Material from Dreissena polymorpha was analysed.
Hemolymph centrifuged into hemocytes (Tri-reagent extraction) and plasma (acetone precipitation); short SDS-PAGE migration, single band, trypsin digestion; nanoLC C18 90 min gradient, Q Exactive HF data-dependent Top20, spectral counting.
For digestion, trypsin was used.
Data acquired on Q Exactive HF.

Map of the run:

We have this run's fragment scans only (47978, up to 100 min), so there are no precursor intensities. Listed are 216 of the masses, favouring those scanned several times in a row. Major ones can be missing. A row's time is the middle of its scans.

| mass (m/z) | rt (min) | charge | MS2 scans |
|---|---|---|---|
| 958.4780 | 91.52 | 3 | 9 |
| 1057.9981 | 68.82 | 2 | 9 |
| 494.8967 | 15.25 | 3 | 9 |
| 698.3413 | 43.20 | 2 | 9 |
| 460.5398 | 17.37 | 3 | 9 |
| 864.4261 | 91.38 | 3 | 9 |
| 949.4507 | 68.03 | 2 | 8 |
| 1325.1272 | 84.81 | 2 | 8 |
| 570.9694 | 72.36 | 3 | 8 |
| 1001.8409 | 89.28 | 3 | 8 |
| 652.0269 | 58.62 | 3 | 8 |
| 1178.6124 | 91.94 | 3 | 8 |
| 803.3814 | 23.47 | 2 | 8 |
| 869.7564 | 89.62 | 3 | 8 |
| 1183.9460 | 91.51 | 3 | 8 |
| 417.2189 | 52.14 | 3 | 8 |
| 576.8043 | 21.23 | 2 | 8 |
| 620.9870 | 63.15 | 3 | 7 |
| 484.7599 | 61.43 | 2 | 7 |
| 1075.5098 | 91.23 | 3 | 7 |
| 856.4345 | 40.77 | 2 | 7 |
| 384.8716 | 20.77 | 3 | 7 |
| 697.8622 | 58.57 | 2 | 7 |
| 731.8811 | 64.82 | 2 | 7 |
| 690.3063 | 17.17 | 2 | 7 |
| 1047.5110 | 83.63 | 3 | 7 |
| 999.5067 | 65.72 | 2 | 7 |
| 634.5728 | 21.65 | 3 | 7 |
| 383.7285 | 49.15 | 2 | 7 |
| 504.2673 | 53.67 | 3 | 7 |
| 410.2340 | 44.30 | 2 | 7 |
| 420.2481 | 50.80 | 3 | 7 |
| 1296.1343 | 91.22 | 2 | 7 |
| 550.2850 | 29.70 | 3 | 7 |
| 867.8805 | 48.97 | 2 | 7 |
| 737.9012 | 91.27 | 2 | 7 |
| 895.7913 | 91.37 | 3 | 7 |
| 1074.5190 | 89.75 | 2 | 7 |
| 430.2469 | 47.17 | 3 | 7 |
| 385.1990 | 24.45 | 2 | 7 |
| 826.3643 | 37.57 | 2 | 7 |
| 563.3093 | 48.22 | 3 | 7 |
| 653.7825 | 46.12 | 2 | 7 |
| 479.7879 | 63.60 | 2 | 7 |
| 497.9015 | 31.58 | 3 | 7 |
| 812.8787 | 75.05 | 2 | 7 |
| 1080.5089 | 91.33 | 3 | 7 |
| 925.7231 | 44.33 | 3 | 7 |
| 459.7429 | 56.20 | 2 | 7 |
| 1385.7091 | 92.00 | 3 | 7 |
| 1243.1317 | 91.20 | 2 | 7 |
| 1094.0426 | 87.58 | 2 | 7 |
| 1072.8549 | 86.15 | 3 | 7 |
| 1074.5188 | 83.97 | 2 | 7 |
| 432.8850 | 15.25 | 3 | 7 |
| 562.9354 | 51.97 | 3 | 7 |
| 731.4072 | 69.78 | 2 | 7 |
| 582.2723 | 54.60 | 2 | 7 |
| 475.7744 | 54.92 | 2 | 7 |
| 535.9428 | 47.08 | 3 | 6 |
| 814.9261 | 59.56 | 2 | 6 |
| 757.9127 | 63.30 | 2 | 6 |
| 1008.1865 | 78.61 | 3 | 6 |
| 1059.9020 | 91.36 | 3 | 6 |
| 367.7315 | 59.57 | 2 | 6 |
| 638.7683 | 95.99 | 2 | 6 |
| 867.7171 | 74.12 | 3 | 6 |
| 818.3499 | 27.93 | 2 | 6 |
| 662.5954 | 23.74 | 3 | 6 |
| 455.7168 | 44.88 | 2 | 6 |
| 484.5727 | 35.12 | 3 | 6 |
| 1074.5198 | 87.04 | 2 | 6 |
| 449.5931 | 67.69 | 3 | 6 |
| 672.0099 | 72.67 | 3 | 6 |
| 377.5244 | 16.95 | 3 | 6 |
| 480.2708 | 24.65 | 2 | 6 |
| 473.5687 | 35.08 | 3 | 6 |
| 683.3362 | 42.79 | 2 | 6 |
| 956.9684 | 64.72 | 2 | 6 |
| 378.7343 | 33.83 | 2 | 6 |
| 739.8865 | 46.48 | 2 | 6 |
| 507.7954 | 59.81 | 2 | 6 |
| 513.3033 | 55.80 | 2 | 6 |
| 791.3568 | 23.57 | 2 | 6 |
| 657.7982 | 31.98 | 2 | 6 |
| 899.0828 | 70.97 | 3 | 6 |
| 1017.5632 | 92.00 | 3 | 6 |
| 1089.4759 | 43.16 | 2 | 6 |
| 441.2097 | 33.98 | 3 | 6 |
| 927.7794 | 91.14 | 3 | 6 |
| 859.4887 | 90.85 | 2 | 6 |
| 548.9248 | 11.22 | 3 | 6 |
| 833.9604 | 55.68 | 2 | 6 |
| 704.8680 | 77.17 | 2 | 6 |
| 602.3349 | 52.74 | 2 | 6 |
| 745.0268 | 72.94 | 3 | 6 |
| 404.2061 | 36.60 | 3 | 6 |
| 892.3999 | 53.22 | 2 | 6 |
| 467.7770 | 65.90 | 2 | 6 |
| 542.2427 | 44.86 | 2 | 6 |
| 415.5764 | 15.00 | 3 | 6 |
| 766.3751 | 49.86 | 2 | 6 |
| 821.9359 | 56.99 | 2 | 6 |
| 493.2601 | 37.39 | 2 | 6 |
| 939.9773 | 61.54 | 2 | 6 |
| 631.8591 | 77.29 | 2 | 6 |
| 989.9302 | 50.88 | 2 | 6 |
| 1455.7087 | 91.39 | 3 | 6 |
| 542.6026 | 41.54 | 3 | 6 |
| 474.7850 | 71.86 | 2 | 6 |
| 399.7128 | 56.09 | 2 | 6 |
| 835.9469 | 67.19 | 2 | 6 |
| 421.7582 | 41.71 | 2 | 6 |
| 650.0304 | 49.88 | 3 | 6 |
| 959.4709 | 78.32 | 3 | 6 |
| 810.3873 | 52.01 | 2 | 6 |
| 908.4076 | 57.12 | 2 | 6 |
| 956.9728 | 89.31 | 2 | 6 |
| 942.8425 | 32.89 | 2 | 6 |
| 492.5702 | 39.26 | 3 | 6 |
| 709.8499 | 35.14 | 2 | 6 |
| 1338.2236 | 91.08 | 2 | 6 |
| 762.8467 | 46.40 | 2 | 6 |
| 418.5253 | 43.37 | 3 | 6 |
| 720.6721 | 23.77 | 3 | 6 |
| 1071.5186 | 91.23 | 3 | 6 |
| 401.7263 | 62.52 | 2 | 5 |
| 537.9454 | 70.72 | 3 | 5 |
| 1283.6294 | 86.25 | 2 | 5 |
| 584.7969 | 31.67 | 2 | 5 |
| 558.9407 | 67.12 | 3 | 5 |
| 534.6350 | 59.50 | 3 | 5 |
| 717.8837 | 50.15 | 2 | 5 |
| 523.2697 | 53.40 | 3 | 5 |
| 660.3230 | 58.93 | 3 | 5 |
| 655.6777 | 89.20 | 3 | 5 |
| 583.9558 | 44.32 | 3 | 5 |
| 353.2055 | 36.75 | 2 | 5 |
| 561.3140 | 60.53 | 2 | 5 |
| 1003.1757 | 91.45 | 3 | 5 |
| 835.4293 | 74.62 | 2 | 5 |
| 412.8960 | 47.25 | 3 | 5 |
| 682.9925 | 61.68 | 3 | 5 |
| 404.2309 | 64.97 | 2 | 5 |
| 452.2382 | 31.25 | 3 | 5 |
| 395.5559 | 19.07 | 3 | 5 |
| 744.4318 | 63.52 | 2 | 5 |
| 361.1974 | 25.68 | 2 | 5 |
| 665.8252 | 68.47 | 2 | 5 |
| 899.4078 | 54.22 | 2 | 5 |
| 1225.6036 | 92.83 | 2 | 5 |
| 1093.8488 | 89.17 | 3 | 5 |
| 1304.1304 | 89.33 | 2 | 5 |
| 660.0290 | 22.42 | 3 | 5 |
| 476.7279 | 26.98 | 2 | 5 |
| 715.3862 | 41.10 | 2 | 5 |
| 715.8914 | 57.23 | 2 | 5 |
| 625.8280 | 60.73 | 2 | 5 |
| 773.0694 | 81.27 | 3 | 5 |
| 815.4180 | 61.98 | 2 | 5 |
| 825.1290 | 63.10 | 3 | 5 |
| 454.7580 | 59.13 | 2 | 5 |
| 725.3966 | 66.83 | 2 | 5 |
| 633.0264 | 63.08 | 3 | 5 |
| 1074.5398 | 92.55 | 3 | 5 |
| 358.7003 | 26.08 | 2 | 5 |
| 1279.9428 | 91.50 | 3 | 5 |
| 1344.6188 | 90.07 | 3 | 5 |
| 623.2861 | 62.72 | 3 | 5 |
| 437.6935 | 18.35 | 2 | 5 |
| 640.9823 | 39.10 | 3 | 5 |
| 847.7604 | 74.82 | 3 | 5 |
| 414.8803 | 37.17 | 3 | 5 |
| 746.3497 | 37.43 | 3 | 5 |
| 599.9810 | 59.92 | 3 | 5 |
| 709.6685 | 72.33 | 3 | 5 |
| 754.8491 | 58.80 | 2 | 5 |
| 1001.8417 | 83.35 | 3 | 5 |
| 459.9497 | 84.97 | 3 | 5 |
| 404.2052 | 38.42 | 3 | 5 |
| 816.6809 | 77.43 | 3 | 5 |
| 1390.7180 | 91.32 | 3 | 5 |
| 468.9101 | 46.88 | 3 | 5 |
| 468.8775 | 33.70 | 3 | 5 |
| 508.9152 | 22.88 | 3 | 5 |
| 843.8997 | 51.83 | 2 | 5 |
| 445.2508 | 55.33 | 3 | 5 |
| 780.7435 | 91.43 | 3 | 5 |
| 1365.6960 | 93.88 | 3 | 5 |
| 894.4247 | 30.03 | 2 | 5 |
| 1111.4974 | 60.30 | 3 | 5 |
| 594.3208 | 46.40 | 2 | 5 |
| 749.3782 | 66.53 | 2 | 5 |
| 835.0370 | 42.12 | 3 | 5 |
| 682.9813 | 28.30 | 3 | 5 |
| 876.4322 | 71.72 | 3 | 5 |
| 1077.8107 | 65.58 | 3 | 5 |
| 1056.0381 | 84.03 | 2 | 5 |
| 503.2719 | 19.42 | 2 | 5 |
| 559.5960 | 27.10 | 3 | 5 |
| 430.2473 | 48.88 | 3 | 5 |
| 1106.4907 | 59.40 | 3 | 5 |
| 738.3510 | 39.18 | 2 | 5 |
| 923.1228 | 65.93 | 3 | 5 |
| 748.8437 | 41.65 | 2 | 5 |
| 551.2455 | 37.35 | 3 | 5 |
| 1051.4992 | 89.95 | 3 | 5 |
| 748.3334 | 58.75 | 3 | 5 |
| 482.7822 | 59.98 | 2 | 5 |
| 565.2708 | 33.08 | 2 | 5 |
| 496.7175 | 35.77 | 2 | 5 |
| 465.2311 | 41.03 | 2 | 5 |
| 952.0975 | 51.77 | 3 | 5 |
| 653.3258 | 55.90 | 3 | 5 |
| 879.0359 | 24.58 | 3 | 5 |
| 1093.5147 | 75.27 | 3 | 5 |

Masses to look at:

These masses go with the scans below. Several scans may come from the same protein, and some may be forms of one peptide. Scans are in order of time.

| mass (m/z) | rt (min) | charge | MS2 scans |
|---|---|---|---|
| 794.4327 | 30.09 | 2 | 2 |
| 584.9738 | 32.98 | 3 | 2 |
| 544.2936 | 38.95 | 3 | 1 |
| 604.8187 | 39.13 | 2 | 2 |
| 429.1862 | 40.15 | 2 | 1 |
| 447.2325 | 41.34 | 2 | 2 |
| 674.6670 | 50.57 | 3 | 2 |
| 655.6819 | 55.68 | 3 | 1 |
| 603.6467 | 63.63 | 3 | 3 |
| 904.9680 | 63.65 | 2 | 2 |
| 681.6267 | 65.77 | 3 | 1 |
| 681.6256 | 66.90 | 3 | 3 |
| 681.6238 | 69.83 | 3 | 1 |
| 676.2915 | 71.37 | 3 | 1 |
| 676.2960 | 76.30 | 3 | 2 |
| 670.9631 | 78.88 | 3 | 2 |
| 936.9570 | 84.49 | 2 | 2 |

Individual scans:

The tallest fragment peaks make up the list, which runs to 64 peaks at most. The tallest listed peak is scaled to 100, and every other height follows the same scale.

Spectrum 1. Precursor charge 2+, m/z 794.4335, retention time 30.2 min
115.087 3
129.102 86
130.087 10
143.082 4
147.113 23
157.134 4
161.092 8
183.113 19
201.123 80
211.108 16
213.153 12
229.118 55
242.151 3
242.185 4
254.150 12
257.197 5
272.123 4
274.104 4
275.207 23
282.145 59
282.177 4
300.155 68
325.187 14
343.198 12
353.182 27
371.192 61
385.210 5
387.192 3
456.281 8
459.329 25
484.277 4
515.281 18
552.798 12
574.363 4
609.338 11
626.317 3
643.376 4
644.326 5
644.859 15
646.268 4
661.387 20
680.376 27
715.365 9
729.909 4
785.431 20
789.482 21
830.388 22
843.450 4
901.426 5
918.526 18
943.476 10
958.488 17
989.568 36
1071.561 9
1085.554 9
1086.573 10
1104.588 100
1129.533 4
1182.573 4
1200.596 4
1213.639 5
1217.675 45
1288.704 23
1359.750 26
Fragment ions: internal AA-CO at 115.087, y1-H2O at 129.102, y1-NH3 at 130.087, internal AA at 143.082, y1 at 147.113, a2 at 201.123, b2-H2O at 211.108, b2 at 229.118, internal VAA at 242.151, internal LK at 242.185, y2-H2O at 257.197, internal SDA at 274.104, y2 at 275.207, b3-H2O at 282.145, b3 at 300.155, a4 at 343.198, b4-H2O at 353.182, b4 at 371.192, a5 at 456.281, y4 at 459.329, b5 at 484.277, y10++ at 552.798, y5 at 574.363, y11++ at 609.338, y6-H2O at 643.376, y12++ at 644.859, y6 at 661.387, y13++ at 680.376, y14++ at 729.909, parent-H2O++ at 785.431, y7 at 789.482, y8 at 918.526, y9 at 989.568, y10-H2O at 1086.573, y10 at 1104.588, b11 at 1129.533, b12-H2O at 1182.573, y11 at 1217.675, y12 at 1288.704, y13 at 1359.750
Matches:
#1 EVAAIDAEKSDALKK (99%)
Source protein: Uncharacterized protein (DPMN_117771, A0A9D4JPL9)

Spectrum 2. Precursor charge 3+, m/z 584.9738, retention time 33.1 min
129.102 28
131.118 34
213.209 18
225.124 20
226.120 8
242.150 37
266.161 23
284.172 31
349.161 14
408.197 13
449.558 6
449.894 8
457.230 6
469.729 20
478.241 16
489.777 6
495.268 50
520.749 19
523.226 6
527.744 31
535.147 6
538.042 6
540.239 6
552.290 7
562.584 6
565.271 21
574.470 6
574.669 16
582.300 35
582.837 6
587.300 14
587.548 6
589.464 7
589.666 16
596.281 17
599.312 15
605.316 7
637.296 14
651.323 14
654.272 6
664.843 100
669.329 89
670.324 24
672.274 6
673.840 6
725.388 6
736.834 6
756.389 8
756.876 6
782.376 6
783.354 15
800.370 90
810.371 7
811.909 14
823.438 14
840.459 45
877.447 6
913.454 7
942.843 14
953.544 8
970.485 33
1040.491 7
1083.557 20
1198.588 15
Fragment ions: y1-H2O at 129.102, b2-NH3 at 225.124, b2 at 242.150, y2-H2O at 266.161, y2 at 284.172, internal PNH at 349.161, y8++ at 457.230, y4-NH3 at 478.241, y4 at 495.268, y5-NH3 at 565.271, y5 at 582.300, y6-H2O at 651.323, y6 at 669.329, y14++ at 756.389, y7-NH3 at 783.354, y7 at 800.370, y15-NH3++ at 811.909, b8-NH3 at 823.438, b8 at 840.459, y8 at 913.454, b9 at 953.544, y9 at 970.485, y10 at 1083.557, y11 at 1198.588
Matches:
#1 IQANKDLGIMSSPNHK (99%)
Source protein: Uncharacterized protein (DPMN_117771, A0A9D4JPL9)

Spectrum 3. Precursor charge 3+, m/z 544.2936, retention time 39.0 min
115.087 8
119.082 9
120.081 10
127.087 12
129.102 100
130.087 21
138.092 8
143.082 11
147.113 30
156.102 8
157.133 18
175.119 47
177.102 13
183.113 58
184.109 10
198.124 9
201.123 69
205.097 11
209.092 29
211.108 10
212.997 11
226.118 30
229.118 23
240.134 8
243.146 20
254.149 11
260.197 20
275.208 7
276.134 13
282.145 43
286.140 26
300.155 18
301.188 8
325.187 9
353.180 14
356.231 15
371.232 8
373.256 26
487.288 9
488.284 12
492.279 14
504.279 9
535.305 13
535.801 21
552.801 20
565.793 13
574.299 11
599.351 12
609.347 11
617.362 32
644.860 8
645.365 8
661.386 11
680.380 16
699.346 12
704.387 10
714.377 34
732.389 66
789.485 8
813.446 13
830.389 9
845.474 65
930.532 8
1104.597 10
Fragment ions: -
Matches: not identified

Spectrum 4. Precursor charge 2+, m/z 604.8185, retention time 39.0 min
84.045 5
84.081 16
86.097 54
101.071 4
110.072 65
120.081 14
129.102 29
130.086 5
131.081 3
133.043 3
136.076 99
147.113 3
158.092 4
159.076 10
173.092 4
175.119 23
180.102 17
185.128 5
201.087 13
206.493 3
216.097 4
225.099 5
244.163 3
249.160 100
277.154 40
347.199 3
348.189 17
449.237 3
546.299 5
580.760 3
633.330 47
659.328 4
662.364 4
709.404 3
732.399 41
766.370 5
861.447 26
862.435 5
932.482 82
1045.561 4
Fragment ions: immonium E-H2O at 84.045, immonium L/I at 86.097, immonium Q at 101.071, immonium Y at 136.076, y1-NH3 at 158.092, internal AT at 173.092, y1 at 175.119, internal LA at 185.128, internal AE at 201.087, internal SQ at 216.097, a2 at 249.160, b2 at 277.154, y3 at 347.199, b3 at 348.189, y5 at 546.299, y6 at 633.330, y7 at 732.399, y8 at 861.447, b8 at 862.435, y9 at 932.482, y10 at 1045.561
Matches:
#1 YLAEVSQATAR (99%)
Source protein: 14-3-3 domain-containing protein (DPMN_187485, A0A9D4I938)

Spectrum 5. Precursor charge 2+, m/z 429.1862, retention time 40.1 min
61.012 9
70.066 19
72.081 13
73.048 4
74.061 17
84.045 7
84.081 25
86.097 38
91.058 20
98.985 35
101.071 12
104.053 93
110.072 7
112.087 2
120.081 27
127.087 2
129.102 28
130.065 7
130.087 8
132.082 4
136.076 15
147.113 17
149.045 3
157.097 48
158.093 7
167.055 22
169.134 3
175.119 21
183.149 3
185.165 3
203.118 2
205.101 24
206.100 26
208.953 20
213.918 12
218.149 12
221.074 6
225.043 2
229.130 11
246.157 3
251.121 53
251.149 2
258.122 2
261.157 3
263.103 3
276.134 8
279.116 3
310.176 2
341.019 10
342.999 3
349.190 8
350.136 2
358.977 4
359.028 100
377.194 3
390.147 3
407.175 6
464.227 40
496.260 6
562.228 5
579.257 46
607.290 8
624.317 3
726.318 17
Fragment ions: immonium M at 104.053, immonium R-NH3 at 112.087, immonium F at 120.081, y1-NH3 at 158.093, y1 at 175.119, y2-NH3 at 229.130, y2 at 246.157, a2 at 251.121, b2 at 279.116, internal FDS at 350.136, y3 at 377.194, y4 at 464.227, y5-NH3 at 562.228, y5 at 579.257, y6 at 726.318
Matches:
#1 MFDSMAR (99%)
Source protein: Uncharacterized protein (DPMN_117771, A0A9D4JPL9)

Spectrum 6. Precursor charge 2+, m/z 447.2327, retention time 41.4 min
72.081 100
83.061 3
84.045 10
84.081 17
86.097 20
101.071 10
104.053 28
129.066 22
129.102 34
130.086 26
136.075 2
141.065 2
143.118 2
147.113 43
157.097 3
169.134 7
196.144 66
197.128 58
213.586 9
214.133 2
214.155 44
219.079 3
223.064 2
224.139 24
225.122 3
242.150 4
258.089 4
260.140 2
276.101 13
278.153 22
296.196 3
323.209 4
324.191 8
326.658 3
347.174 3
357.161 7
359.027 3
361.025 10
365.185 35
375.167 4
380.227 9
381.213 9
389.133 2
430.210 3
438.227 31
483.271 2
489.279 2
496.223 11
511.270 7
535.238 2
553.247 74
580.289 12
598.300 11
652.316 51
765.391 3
Fragment ions: immonium V at 72.081, immonium Q-NH3 at 84.045, immonium K-NH3 at 84.081, immonium L/I at 86.097, a1 at 101.071, immonium M at 104.053, y1-H2O at 129.102, y1-NH3 at 130.086, y1 at 147.113, internal VG at 157.097, a2 at 214.155, internal MS at 219.079, b2-H2O at 224.139, b2-NH3 at 225.122, b2 at 242.150, internal GMS-H2O at 258.089, y2-H2O at 260.140, internal GMS at 276.101, y2 at 278.153, b3-H2O at 323.209, b3-NH3 at 324.191, y6++ at 326.658, y3-H2O at 347.174, y3 at 365.185, internal VGMS at 375.167, b4-H2O at 380.227, b4-NH3 at 381.213, parent-H2O++ at 438.227, y4 at 496.223, b5-H2O at 511.270, y5-H2O at 535.238, y5 at 553.247, b6-H2O at 598.300, y6 at 652.316
Matches:
#1 QIVGMSMK (99%)
Source protein: Uncharacterized protein (DPMN_117771, A0A9D4JPL9)

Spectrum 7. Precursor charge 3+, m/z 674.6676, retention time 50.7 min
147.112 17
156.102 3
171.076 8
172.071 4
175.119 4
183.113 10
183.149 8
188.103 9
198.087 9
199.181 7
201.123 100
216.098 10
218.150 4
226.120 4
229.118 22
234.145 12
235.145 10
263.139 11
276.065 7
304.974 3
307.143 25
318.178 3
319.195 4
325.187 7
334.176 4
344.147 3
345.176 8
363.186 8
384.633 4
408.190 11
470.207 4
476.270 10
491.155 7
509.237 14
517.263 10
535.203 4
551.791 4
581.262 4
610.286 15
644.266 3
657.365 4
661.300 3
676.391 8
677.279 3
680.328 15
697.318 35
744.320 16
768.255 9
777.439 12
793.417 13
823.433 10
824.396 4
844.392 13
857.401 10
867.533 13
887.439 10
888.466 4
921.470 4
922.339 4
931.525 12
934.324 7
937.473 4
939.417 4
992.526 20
Fragment ions: y1 at 147.112, a2 at 201.123, y2 at 218.150, b2 at 229.118, y3 at 319.195, b3 at 344.147, b8++ at 470.207, y5-CH4SO at 517.263, y5 at 581.262, y6-CH4SO at 680.328, y6 at 744.320, y7 at 857.401, b8 at 939.417
Matches:
#1 DLDSNHKELLLYM(+15.99)DTAK (99%)
Source protein: Uncharacterized protein (DPMN_117771, A0A9D4JPL9)

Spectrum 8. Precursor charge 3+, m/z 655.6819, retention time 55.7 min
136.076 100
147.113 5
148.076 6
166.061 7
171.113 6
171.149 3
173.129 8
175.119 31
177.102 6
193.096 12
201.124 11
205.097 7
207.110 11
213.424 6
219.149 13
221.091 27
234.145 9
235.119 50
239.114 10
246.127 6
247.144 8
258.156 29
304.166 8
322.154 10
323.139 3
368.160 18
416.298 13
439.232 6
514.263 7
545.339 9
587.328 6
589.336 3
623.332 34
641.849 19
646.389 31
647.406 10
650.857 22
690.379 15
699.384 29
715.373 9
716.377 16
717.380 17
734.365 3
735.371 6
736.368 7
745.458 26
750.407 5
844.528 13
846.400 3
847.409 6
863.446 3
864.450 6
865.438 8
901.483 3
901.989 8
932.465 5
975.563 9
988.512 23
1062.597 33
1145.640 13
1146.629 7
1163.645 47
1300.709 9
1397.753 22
Fragment ions: immonium Y at 136.076, internal VT-CO at 173.129, y1 at 175.119, internal GF-CO at 177.102, a2 at 193.096, internal VT at 201.124, internal GF at 205.097, internal FV-CO at 219.149, b2 at 221.091, internal PH at 235.119, internal HT at 239.114, internal FV at 247.144, internal GFV at 304.166, b3 at 368.160, y3 at 416.298, y4 at 545.339, y11-H2O++ at 641.849, y5 at 646.389, y11++ at 650.857, y12-H2O++ at 690.379, y12++ at 699.384, y6 at 745.458, y7 at 844.528, y15-NH3++ at 864.450, y16++ at 901.483, y8 at 975.563, y9 at 1062.597, y10-H2O at 1145.640, y10-NH3 at 1146.629, y10 at 1163.645, y11 at 1300.709, y12 at 1397.753
Matches:
#1 YGFVTPHTSMVVTELKR (99%)
Source protein: Uncharacterized protein (DPMN_117771, A0A9D4JPL9)

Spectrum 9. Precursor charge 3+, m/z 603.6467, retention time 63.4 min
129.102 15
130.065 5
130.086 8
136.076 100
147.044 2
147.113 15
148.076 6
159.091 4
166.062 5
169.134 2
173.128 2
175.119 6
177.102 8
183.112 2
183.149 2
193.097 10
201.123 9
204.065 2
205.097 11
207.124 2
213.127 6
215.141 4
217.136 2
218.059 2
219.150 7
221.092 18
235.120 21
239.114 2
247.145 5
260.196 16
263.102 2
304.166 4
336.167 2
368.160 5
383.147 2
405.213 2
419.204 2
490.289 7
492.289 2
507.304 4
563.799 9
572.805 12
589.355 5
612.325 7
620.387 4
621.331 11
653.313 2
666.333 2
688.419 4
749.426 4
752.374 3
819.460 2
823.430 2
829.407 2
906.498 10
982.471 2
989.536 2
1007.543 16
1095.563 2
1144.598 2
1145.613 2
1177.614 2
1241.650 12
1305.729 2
Against scan 8, the neutral mass is about 156.11 Da lighter. Recurring here: scan 8's b2 and b3. Shifted by that mass: scan 8's y3 to 260.196 (y2 here), y5 to 490.289 (y4 here), y6 to 589.355 (y5 here), y7 to 688.419 (y6 here), y8 to 819.460 (y7 here).
Fragment ions: y1-H2O at 129.102, y1-NH3 at 130.086, immonium Y at 136.076, y1 at 147.113, internal VT-CO at 173.128, internal GF-CO at 177.102, internal VT-H2O at 183.112, a2 at 193.097, internal VT at 201.123, internal GF at 205.097, internal PH-CO at 207.124, internal FV-CO at 219.150, b2 at 221.092, internal PH at 235.120, internal HT at 239.114, internal FV at 247.145, y2 at 260.196, internal GFV at 304.166, internal TPH at 336.167, b3 at 368.160, internal GFVT at 405.213, y4 at 490.289, y10-H2O++ at 563.799, y10++ at 572.805, y5 at 589.355, y11-H2O++ at 612.325, y11++ at 621.331, y6 at 688.419, y7 at 819.460, y15++ at 823.430, y8 at 906.498, y9-H2O at 989.536, y9 at 1007.543, y10 at 1144.598, y11 at 1241.650
Matches:
#1 YGFVTPHTSMVVTELK (99%)
Source protein: Uncharacterized protein (DPMN_117771, A0A9D4JPL9)

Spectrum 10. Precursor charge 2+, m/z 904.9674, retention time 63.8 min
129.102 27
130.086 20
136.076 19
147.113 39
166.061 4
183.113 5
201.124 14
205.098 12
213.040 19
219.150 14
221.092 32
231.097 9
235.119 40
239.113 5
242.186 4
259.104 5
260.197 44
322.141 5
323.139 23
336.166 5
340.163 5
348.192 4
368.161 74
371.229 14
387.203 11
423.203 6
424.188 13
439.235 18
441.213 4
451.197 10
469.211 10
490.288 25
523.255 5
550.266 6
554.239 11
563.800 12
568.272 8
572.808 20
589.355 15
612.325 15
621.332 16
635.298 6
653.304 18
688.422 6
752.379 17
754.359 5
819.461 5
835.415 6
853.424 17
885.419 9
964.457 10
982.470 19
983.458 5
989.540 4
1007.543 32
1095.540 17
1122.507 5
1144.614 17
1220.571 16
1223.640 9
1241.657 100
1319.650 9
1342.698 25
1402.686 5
The same neutral mass as scan 9, at another charge and at about the same time. The peaks in common include that scan's y5, y6, y7, y9, y10, y10++, y11 and y11++.
Fragment ions: y1-H2O at 129.102, y1-NH3 at 130.086, immonium Y at 136.076, y1 at 147.113, internal VT-H2O at 183.113, internal VT at 201.124, internal GF at 205.098, b2 at 221.092, internal TE at 231.097, internal PH at 235.119, internal HT at 239.113, y2-H2O at 242.186, y2 at 260.197, internal TPH at 336.166, a3 at 340.163, internal FVT at 348.192, b3 at 368.161, y3-H2O at 371.229, y4 at 490.288, b5-H2O at 550.266, internal PHTSM at 554.239, y10-H2O++ at 563.800, b5 at 568.272, y10++ at 572.808, y5 at 589.355, y11-H2O++ at 612.325, y11++ at 621.332, internal PHTSMV at 653.304, y6 at 688.422, y7 at 819.461, b8-H2O at 885.419, y9-H2O at 989.540, y9 at 1007.543, y10 at 1144.614, b11 at 1220.571, y11-H2O at 1223.640, y11 at 1241.657, b12 at 1319.650, y12 at 1342.698, b13-H2O at 1402.686
Matches:
#1 YGFVTPHTSMVVTELK (99%)
Source protein: Uncharacterized protein (DPMN_117771, A0A9D4JPL9)

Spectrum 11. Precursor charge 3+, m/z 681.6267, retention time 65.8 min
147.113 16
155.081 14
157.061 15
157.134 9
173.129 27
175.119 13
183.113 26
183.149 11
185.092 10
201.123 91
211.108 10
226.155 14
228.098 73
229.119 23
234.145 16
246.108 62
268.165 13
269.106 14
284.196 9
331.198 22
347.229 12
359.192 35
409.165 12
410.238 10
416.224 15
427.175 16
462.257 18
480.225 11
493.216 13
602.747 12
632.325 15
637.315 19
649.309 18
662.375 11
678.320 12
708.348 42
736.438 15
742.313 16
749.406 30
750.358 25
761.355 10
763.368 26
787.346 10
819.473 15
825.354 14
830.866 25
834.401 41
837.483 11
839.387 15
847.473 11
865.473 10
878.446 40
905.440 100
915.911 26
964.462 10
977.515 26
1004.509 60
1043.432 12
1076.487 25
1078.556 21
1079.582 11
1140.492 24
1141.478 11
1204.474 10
Fragment ions: y1 at 175.119, b2 at 269.106, b4-H2O at 409.165, y4-CH4SO at 416.224, b4 at 427.175, y4 at 480.225, y10++ at 602.747, b6 at 637.315, y6-CH4SO at 678.320, b7 at 708.348, y6 at 742.313, y7-CH4SO at 825.354, b8 at 839.387, y9-CH4SO at 1043.432, y10 at 1204.474
Matches:
#1 HMASPLAMPSMM(+15.99)FDSM(+15.99)AR (45%)
#2 HMASPLAMPSM(+15.99)MFDSM(+15.99)AR (45%)
Source protein: Uncharacterized protein (DPMN_117771, A0A9D4JPL9)
Probably co-isolated: EVPKSPINVTVESSIDLSK, 3+, precursor 681.37. Ions: y1 at 147.113, b2 at 229.119, y2 at 234.145, y3 at 347.229, y4 at 462.257, y6 at 662.375, y7 at 749.406, b8 at 865.473, y8 at 878.446, y9 at 977.515, y10 at 1078.556

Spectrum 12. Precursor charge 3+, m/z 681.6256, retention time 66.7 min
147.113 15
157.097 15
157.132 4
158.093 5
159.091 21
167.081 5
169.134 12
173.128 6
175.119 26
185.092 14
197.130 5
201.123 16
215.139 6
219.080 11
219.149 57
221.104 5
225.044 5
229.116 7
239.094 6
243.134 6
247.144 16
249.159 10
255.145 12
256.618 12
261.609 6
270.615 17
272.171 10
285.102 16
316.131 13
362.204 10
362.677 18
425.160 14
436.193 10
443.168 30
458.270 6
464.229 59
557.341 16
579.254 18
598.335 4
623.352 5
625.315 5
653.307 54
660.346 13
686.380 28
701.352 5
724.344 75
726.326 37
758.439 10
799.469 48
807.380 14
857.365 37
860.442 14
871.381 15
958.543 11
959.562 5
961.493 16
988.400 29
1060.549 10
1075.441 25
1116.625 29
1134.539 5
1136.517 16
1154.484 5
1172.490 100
Compared with scan 5, this peptide measures about 1185.50 Da heavier. Recurring here: scan 5's y1, y4, y5 and y6.
Fragment ions: internal SP-CO at 157.097, y1-NH3 at 158.093, internal SP-H2O at 167.081, y1 at 175.119, internal SP at 185.092, internal M(+15.99)A at 219.080, b2-CH4SO at 221.104, b5-H2O++ at 261.609, b5++ at 270.615, b2 at 285.102, internal AM(+15.99)P at 316.131, b7++ at 362.677, b4-H2O at 425.160, b8++ at 436.193, b4 at 443.168, y4 at 464.229, y5 at 579.254, a6 at 625.315, b6 at 653.307, b7-CH4SO at 660.346, b7 at 724.344, y6 at 726.326, b8-CH4SO at 807.380, y7 at 857.365, b8 at 871.381, y8 at 988.400, y9 at 1075.441, y10-H2O at 1154.484, y10 at 1172.490
Matches:
#1 HM(+15.99)ASPLAM(+15.99)PSMMFDSMAR (99%)
Source protein: Uncharacterized protein (DPMN_117771, A0A9D4JPL9)

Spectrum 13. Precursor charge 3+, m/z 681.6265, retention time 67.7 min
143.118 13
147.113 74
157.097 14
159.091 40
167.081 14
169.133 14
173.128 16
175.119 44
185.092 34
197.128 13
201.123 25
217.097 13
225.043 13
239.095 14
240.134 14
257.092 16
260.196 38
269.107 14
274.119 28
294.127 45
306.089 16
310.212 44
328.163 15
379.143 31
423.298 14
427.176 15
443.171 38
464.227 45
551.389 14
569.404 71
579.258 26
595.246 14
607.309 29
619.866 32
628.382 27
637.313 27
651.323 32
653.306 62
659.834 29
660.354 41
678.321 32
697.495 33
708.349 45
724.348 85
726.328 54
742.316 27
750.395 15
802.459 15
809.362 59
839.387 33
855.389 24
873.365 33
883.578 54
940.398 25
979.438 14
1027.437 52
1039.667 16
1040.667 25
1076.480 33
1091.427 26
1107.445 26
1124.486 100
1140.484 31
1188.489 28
Same precursor as scan 12. A modification may sit on another residue here, which would move the fragments between the two sites. Recurring here: scan 12's y1, y4, y5 and y6.
Fragment ions: y1 at 175.119, b2 at 269.107, b4 at 427.176, y4 at 464.227, y5 at 579.258, b6 at 637.313, b7 at 708.349, y6 at 726.328, y7-CH4SO at 809.362, b8 at 855.389, y7 at 873.365, y8-CH4SO at 940.398, y9-CH4SO at 1027.437, y9 at 1091.427, y10-CH4SO at 1124.486, y10 at 1188.489
Matches:
#1 HMASPLAM(+15.99)PSMM(+15.99)FDSMAR (80%)
#2 HM(+15.99)ASPLAMPSMM(+15.99)FDSMAR (10%)
Source protein: Uncharacterized protein (DPMN_117771, A0A9D4JPL9)

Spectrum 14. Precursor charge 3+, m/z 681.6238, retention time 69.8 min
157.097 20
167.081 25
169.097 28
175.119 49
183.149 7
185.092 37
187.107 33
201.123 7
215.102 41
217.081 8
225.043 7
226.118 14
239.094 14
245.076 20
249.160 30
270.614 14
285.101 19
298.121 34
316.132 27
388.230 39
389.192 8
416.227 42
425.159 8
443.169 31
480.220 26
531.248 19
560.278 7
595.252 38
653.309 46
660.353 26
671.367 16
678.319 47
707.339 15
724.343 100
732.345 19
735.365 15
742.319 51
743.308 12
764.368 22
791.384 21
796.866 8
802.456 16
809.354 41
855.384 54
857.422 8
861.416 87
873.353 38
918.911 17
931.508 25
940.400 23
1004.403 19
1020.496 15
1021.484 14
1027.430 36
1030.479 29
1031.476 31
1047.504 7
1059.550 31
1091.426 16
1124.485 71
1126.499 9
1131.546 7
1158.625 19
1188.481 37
The same precursor as scan 12, but 3 min later. A modification may sit on another residue here, which would move the fragments between the two sites. Shared peaks include scan 12's b2, b4, b5++, b6, b7 and y1.
Fragment ions: y1 at 175.119, b5++ at 270.614, b2 at 285.101, internal MPS-H2O at 298.121, internal MPS at 316.132, y4-CH4SO at 416.227, b4-H2O at 425.159, b4 at 443.169, y4 at 480.220, y5-CH4SO at 531.248, y5 at 595.252, b6 at 653.309, y6-CH4SO at 678.319, b7 at 724.343, y6 at 742.319, y13-H2O++ at 743.308, b8-CH4SO at 791.384, y7-CH4SO at 809.354, b8 at 855.384, y7 at 873.353, y8-CH4SO at 940.400, y8 at 1004.403, y9-CH4SO at 1027.430, y9 at 1091.426, y10-CH4SO at 1124.485, y10 at 1188.481
Matches:
#1 HM(+15.99)ASPLAMPSMMFDSM(+15.99)AR (99%)
Source protein: Uncharacterized protein (DPMN_117771, A0A9D4JPL9)

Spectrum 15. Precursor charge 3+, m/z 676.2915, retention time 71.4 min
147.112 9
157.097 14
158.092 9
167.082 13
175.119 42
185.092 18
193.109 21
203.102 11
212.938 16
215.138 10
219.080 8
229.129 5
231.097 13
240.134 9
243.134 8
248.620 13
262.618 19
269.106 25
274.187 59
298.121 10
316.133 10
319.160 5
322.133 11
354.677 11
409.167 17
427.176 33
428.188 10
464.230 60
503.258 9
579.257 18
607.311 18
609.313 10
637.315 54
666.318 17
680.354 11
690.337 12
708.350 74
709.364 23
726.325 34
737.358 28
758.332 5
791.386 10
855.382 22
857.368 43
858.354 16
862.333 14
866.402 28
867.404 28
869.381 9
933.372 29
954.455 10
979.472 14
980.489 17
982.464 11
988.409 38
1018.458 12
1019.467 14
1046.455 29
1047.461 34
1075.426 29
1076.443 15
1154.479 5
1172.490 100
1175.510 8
Against scan 14, the neutral mass is about 16.00 Da lighter. Recurring here: that scan's b8 and y1. Shifted by that mass, divided by the ion's charge: scan 14's b2 to 269.106, b4 to 427.176, b5++ to 262.618, b6 to 637.315, b7 to 708.350.
Fragment ions: internal SP-CO at 157.097, y1-NH3 at 158.092, internal SP-H2O at 167.082, y1 at 175.119, internal SP at 185.092, internal AM(+15.99) at 219.080, y2-NH3 at 229.129, b5++ at 262.618, b2 at 269.106, internal AM(+15.99)P at 316.133, b6++ at 319.160, b3-H2O at 322.133, b7++ at 354.677, b4-H2O at 409.167, b4 at 427.176, b8++ at 428.188, y4 at 464.230, y5 at 579.257, b6 at 637.315, a7 at 680.354, b7-H2O at 690.337, b7 at 708.350, y6 at 726.325, b8-CH4SO at 791.386, b8 at 855.382, y7 at 857.368, y8 at 988.409, y9 at 1075.426, y10-H2O at 1154.479, y10 at 1172.490
Matches:
#1 HMASPLAM(+15.99)PSMMFDSMAR (99%)
Source protein: Uncharacterized protein (DPMN_117771, A0A9D4JPL9)

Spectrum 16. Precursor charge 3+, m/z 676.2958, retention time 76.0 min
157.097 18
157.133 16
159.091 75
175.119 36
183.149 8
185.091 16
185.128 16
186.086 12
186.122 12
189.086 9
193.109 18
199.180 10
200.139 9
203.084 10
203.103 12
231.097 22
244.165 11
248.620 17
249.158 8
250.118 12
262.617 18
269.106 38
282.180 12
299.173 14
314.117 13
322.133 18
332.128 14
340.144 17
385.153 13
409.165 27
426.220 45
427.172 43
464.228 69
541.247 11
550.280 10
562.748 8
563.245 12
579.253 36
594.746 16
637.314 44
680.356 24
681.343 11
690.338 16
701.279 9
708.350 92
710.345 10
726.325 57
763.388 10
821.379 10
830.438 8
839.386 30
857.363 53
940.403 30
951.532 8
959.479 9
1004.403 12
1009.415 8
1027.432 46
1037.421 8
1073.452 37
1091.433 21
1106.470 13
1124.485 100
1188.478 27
The same precursor as scan 15, but 5 min later. A modification may sit on another residue here, which would move the fragments between the two sites. Recurring here: scan 15's b5++, b6, b7, y1, y4, y5, y6 and y7.
Fragment ions: internal SP-CO at 157.097, internal LA-CO at 157.133, y1 at 175.119, internal SP at 185.091, internal LA at 185.128, internal MA at 203.084, b5++ at 262.617, b2 at 269.106, internal PLA at 282.180, internal PSM(+15.99)-H2O at 314.117, b3-H2O at 322.133, internal PSM(+15.99) at 332.128, b3 at 340.144, b4-H2O at 409.165, b4 at 427.172, y4 at 464.228, y10-CH4SO++ at 562.748, y15+++ at 563.245, y5 at 579.253, y10++ at 594.746, b6 at 637.314, a7 at 680.356, b7-H2O at 690.338, b7 at 708.350, y6 at 726.325, b8-H2O at 821.379, b8 at 839.386, y7 at 857.363, y8-CH4SO at 940.403, y8 at 1004.403, y9-CH4SO at 1027.432, y9 at 1091.433, y10-CH4SO at 1124.485, y10 at 1188.478
Matches:
#1 HMASPLAMPSM(+15.99)MFDSMAR (98%)
Source protein: Uncharacterized protein (DPMN_117771, A0A9D4JPL9)

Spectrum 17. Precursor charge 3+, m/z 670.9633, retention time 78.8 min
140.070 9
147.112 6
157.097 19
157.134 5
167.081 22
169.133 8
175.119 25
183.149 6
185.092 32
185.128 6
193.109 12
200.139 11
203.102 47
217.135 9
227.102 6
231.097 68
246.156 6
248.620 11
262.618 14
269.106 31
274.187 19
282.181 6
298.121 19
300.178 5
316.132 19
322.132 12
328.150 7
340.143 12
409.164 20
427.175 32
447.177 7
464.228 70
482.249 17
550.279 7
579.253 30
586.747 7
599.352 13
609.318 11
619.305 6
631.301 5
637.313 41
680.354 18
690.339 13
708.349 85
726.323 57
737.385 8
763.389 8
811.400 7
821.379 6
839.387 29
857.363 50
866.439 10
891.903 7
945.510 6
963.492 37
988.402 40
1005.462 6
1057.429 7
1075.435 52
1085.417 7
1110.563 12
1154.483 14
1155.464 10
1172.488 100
Against scan 15, the neutral mass is about 15.98 Da lighter. Recurring here: scan 15's y1, y4, y5, y6, y7, y8, y9 and y10. Moved by the same mass: that scan's b8 to 839.387.
Fragment ions: internal SP-CO at 157.097, internal LA-CO at 157.134, internal SP-H2O at 167.081, y1 at 175.119, internal SP at 185.092, internal LA at 185.128, y2 at 246.156, b5++ at 262.618, b2 at 269.106, internal PLA at 282.181, internal MPS-H2O at 298.121, internal MPS at 316.132, b3-H2O at 322.132, b3 at 340.143, b4-H2O at 409.164, b4 at 427.175, y4 at 464.228, y5 at 579.253, y10++ at 586.747, a6 at 609.318, b6-H2O at 619.305, b6 at 637.313, a7 at 680.354, b7-H2O at 690.339, b7 at 708.349, y6 at 726.323, b8-H2O at 821.379, b8 at 839.387, y7 at 857.363, y8 at 988.402, b10-H2O at 1005.462, y9-H2O at 1057.429, y9 at 1075.435, y10-H2O at 1154.483, y10-NH3 at 1155.464, y10 at 1172.488
Matches:
#1 HMASPLAMPSMMFDSMAR (99%)
Source protein: Uncharacterized protein (DPMN_117771, A0A9D4JPL9)

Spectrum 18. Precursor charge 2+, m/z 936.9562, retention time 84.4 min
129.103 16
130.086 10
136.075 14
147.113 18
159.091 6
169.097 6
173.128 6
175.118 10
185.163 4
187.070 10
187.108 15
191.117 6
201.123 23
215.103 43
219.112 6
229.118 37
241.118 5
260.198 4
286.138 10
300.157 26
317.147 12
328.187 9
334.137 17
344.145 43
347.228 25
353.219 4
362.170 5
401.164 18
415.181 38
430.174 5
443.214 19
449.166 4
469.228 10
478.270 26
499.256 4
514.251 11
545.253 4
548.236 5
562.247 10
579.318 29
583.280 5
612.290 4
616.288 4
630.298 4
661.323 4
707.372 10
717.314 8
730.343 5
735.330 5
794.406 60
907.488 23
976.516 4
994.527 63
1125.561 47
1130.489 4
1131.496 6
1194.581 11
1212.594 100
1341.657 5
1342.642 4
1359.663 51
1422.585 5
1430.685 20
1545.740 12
Fragment ions: y1-H2O at 129.103, y1-NH3 at 130.086, y1 at 147.113, internal SI-CO at 173.128, internal DA at 187.070, a2 at 187.108, internal AF-CO at 191.117, internal SI at 201.123, b2 at 215.103, internal AF at 219.112, internal DL at 229.118, y2 at 260.198, internal LDA at 300.157, internal SQT at 317.147, b3 at 328.187, internal DAF at 334.137, internal DLD at 344.145, y3 at 347.228, internal DLDA at 415.181, b4 at 443.214, y4 at 478.270, b5 at 514.251, y5 at 579.318, b6 at 661.323, y6 at 707.372, b7-H2O at 730.343, y7 at 794.406, y8 at 907.488, y9-H2O at 976.516, y9 at 994.527, y10 at 1125.561, y11-H2O at 1194.581, y11 at 1212.594, y12-H2O at 1341.657, y12-NH3 at 1342.642, y12 at 1359.663, y13 at 1430.685, y14 at 1545.740
Matches:
#1 VDLDAFSMSISQTMSIK (99%)
Source protein: Uncharacterized protein (DPMN_117771, A0A9D4JPL9)

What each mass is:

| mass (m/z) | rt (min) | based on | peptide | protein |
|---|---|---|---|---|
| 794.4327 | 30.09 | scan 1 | EVAAIDAEKSDALKK | Uncharacterized protein (A0A9D4JPL9) |
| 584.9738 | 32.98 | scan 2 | IQANKDLGIMSSPNHK | Uncharacterized protein (A0A9D4JPL9) |
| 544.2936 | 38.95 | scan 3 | no label | - |
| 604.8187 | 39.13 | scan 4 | YLAEVSQATAR | 14-3-3 domain-containing protein (A0A9D4I938) |
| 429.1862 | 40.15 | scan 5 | MFDSMAR | Uncharacterized protein (A0A9D4JPL9) |
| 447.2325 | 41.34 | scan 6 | QIVGMSMK | Uncharacterized protein (A0A9D4JPL9) |
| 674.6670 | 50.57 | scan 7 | DLDSNHKELLLYM(+15.99)DTAK | Uncharacterized protein (A0A9D4JPL9) |
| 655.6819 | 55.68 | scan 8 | YGFVTPHTSMVVTELKR | Uncharacterized protein (A0A9D4JPL9) |
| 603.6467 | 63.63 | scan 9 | YGFVTPHTSMVVTELK | Uncharacterized protein (A0A9D4JPL9) |
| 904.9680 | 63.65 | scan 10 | YGFVTPHTSMVVTELK | Uncharacterized protein (A0A9D4JPL9) |
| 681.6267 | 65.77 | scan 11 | HMASPLAMPSMM(+15.99)FDSM(+15.99)AR (site uncertain) | Uncharacterized protein (A0A9D4JPL9) |
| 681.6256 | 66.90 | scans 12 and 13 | HM(+15.99)ASPLAM(+15.99)PSMMFDSMAR | Uncharacterized protein (A0A9D4JPL9) |
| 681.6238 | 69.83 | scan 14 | HM(+15.99)ASPLAMPSMMFDSM(+15.99)AR | Uncharacterized protein (A0A9D4JPL9) |
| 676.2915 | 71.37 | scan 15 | HMASPLAM(+15.99)PSMMFDSMAR | Uncharacterized protein (A0A9D4JPL9) |
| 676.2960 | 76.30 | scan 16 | HMASPLAMPSM(+15.99)MFDSMAR | Uncharacterized protein (A0A9D4JPL9) |
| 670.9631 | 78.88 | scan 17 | HMASPLAMPSMMFDSMAR | Uncharacterized protein (A0A9D4JPL9) |
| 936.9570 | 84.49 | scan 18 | VDLDAFSMSISQTMSIK | Uncharacterized protein (A0A9D4JPL9) |

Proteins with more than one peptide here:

- Scans 1, 2, 5, 6, 7, 8, 9, 10, 11, 12, 13, 14, 15, 16, 17 and 18: 9 peptides of Uncharacterized protein (DPMN_117771, A0A9D4JPL9). These scans cover residues 564-603, 630-647, 651-666, 723-739 and 804-820 of its 884 residues.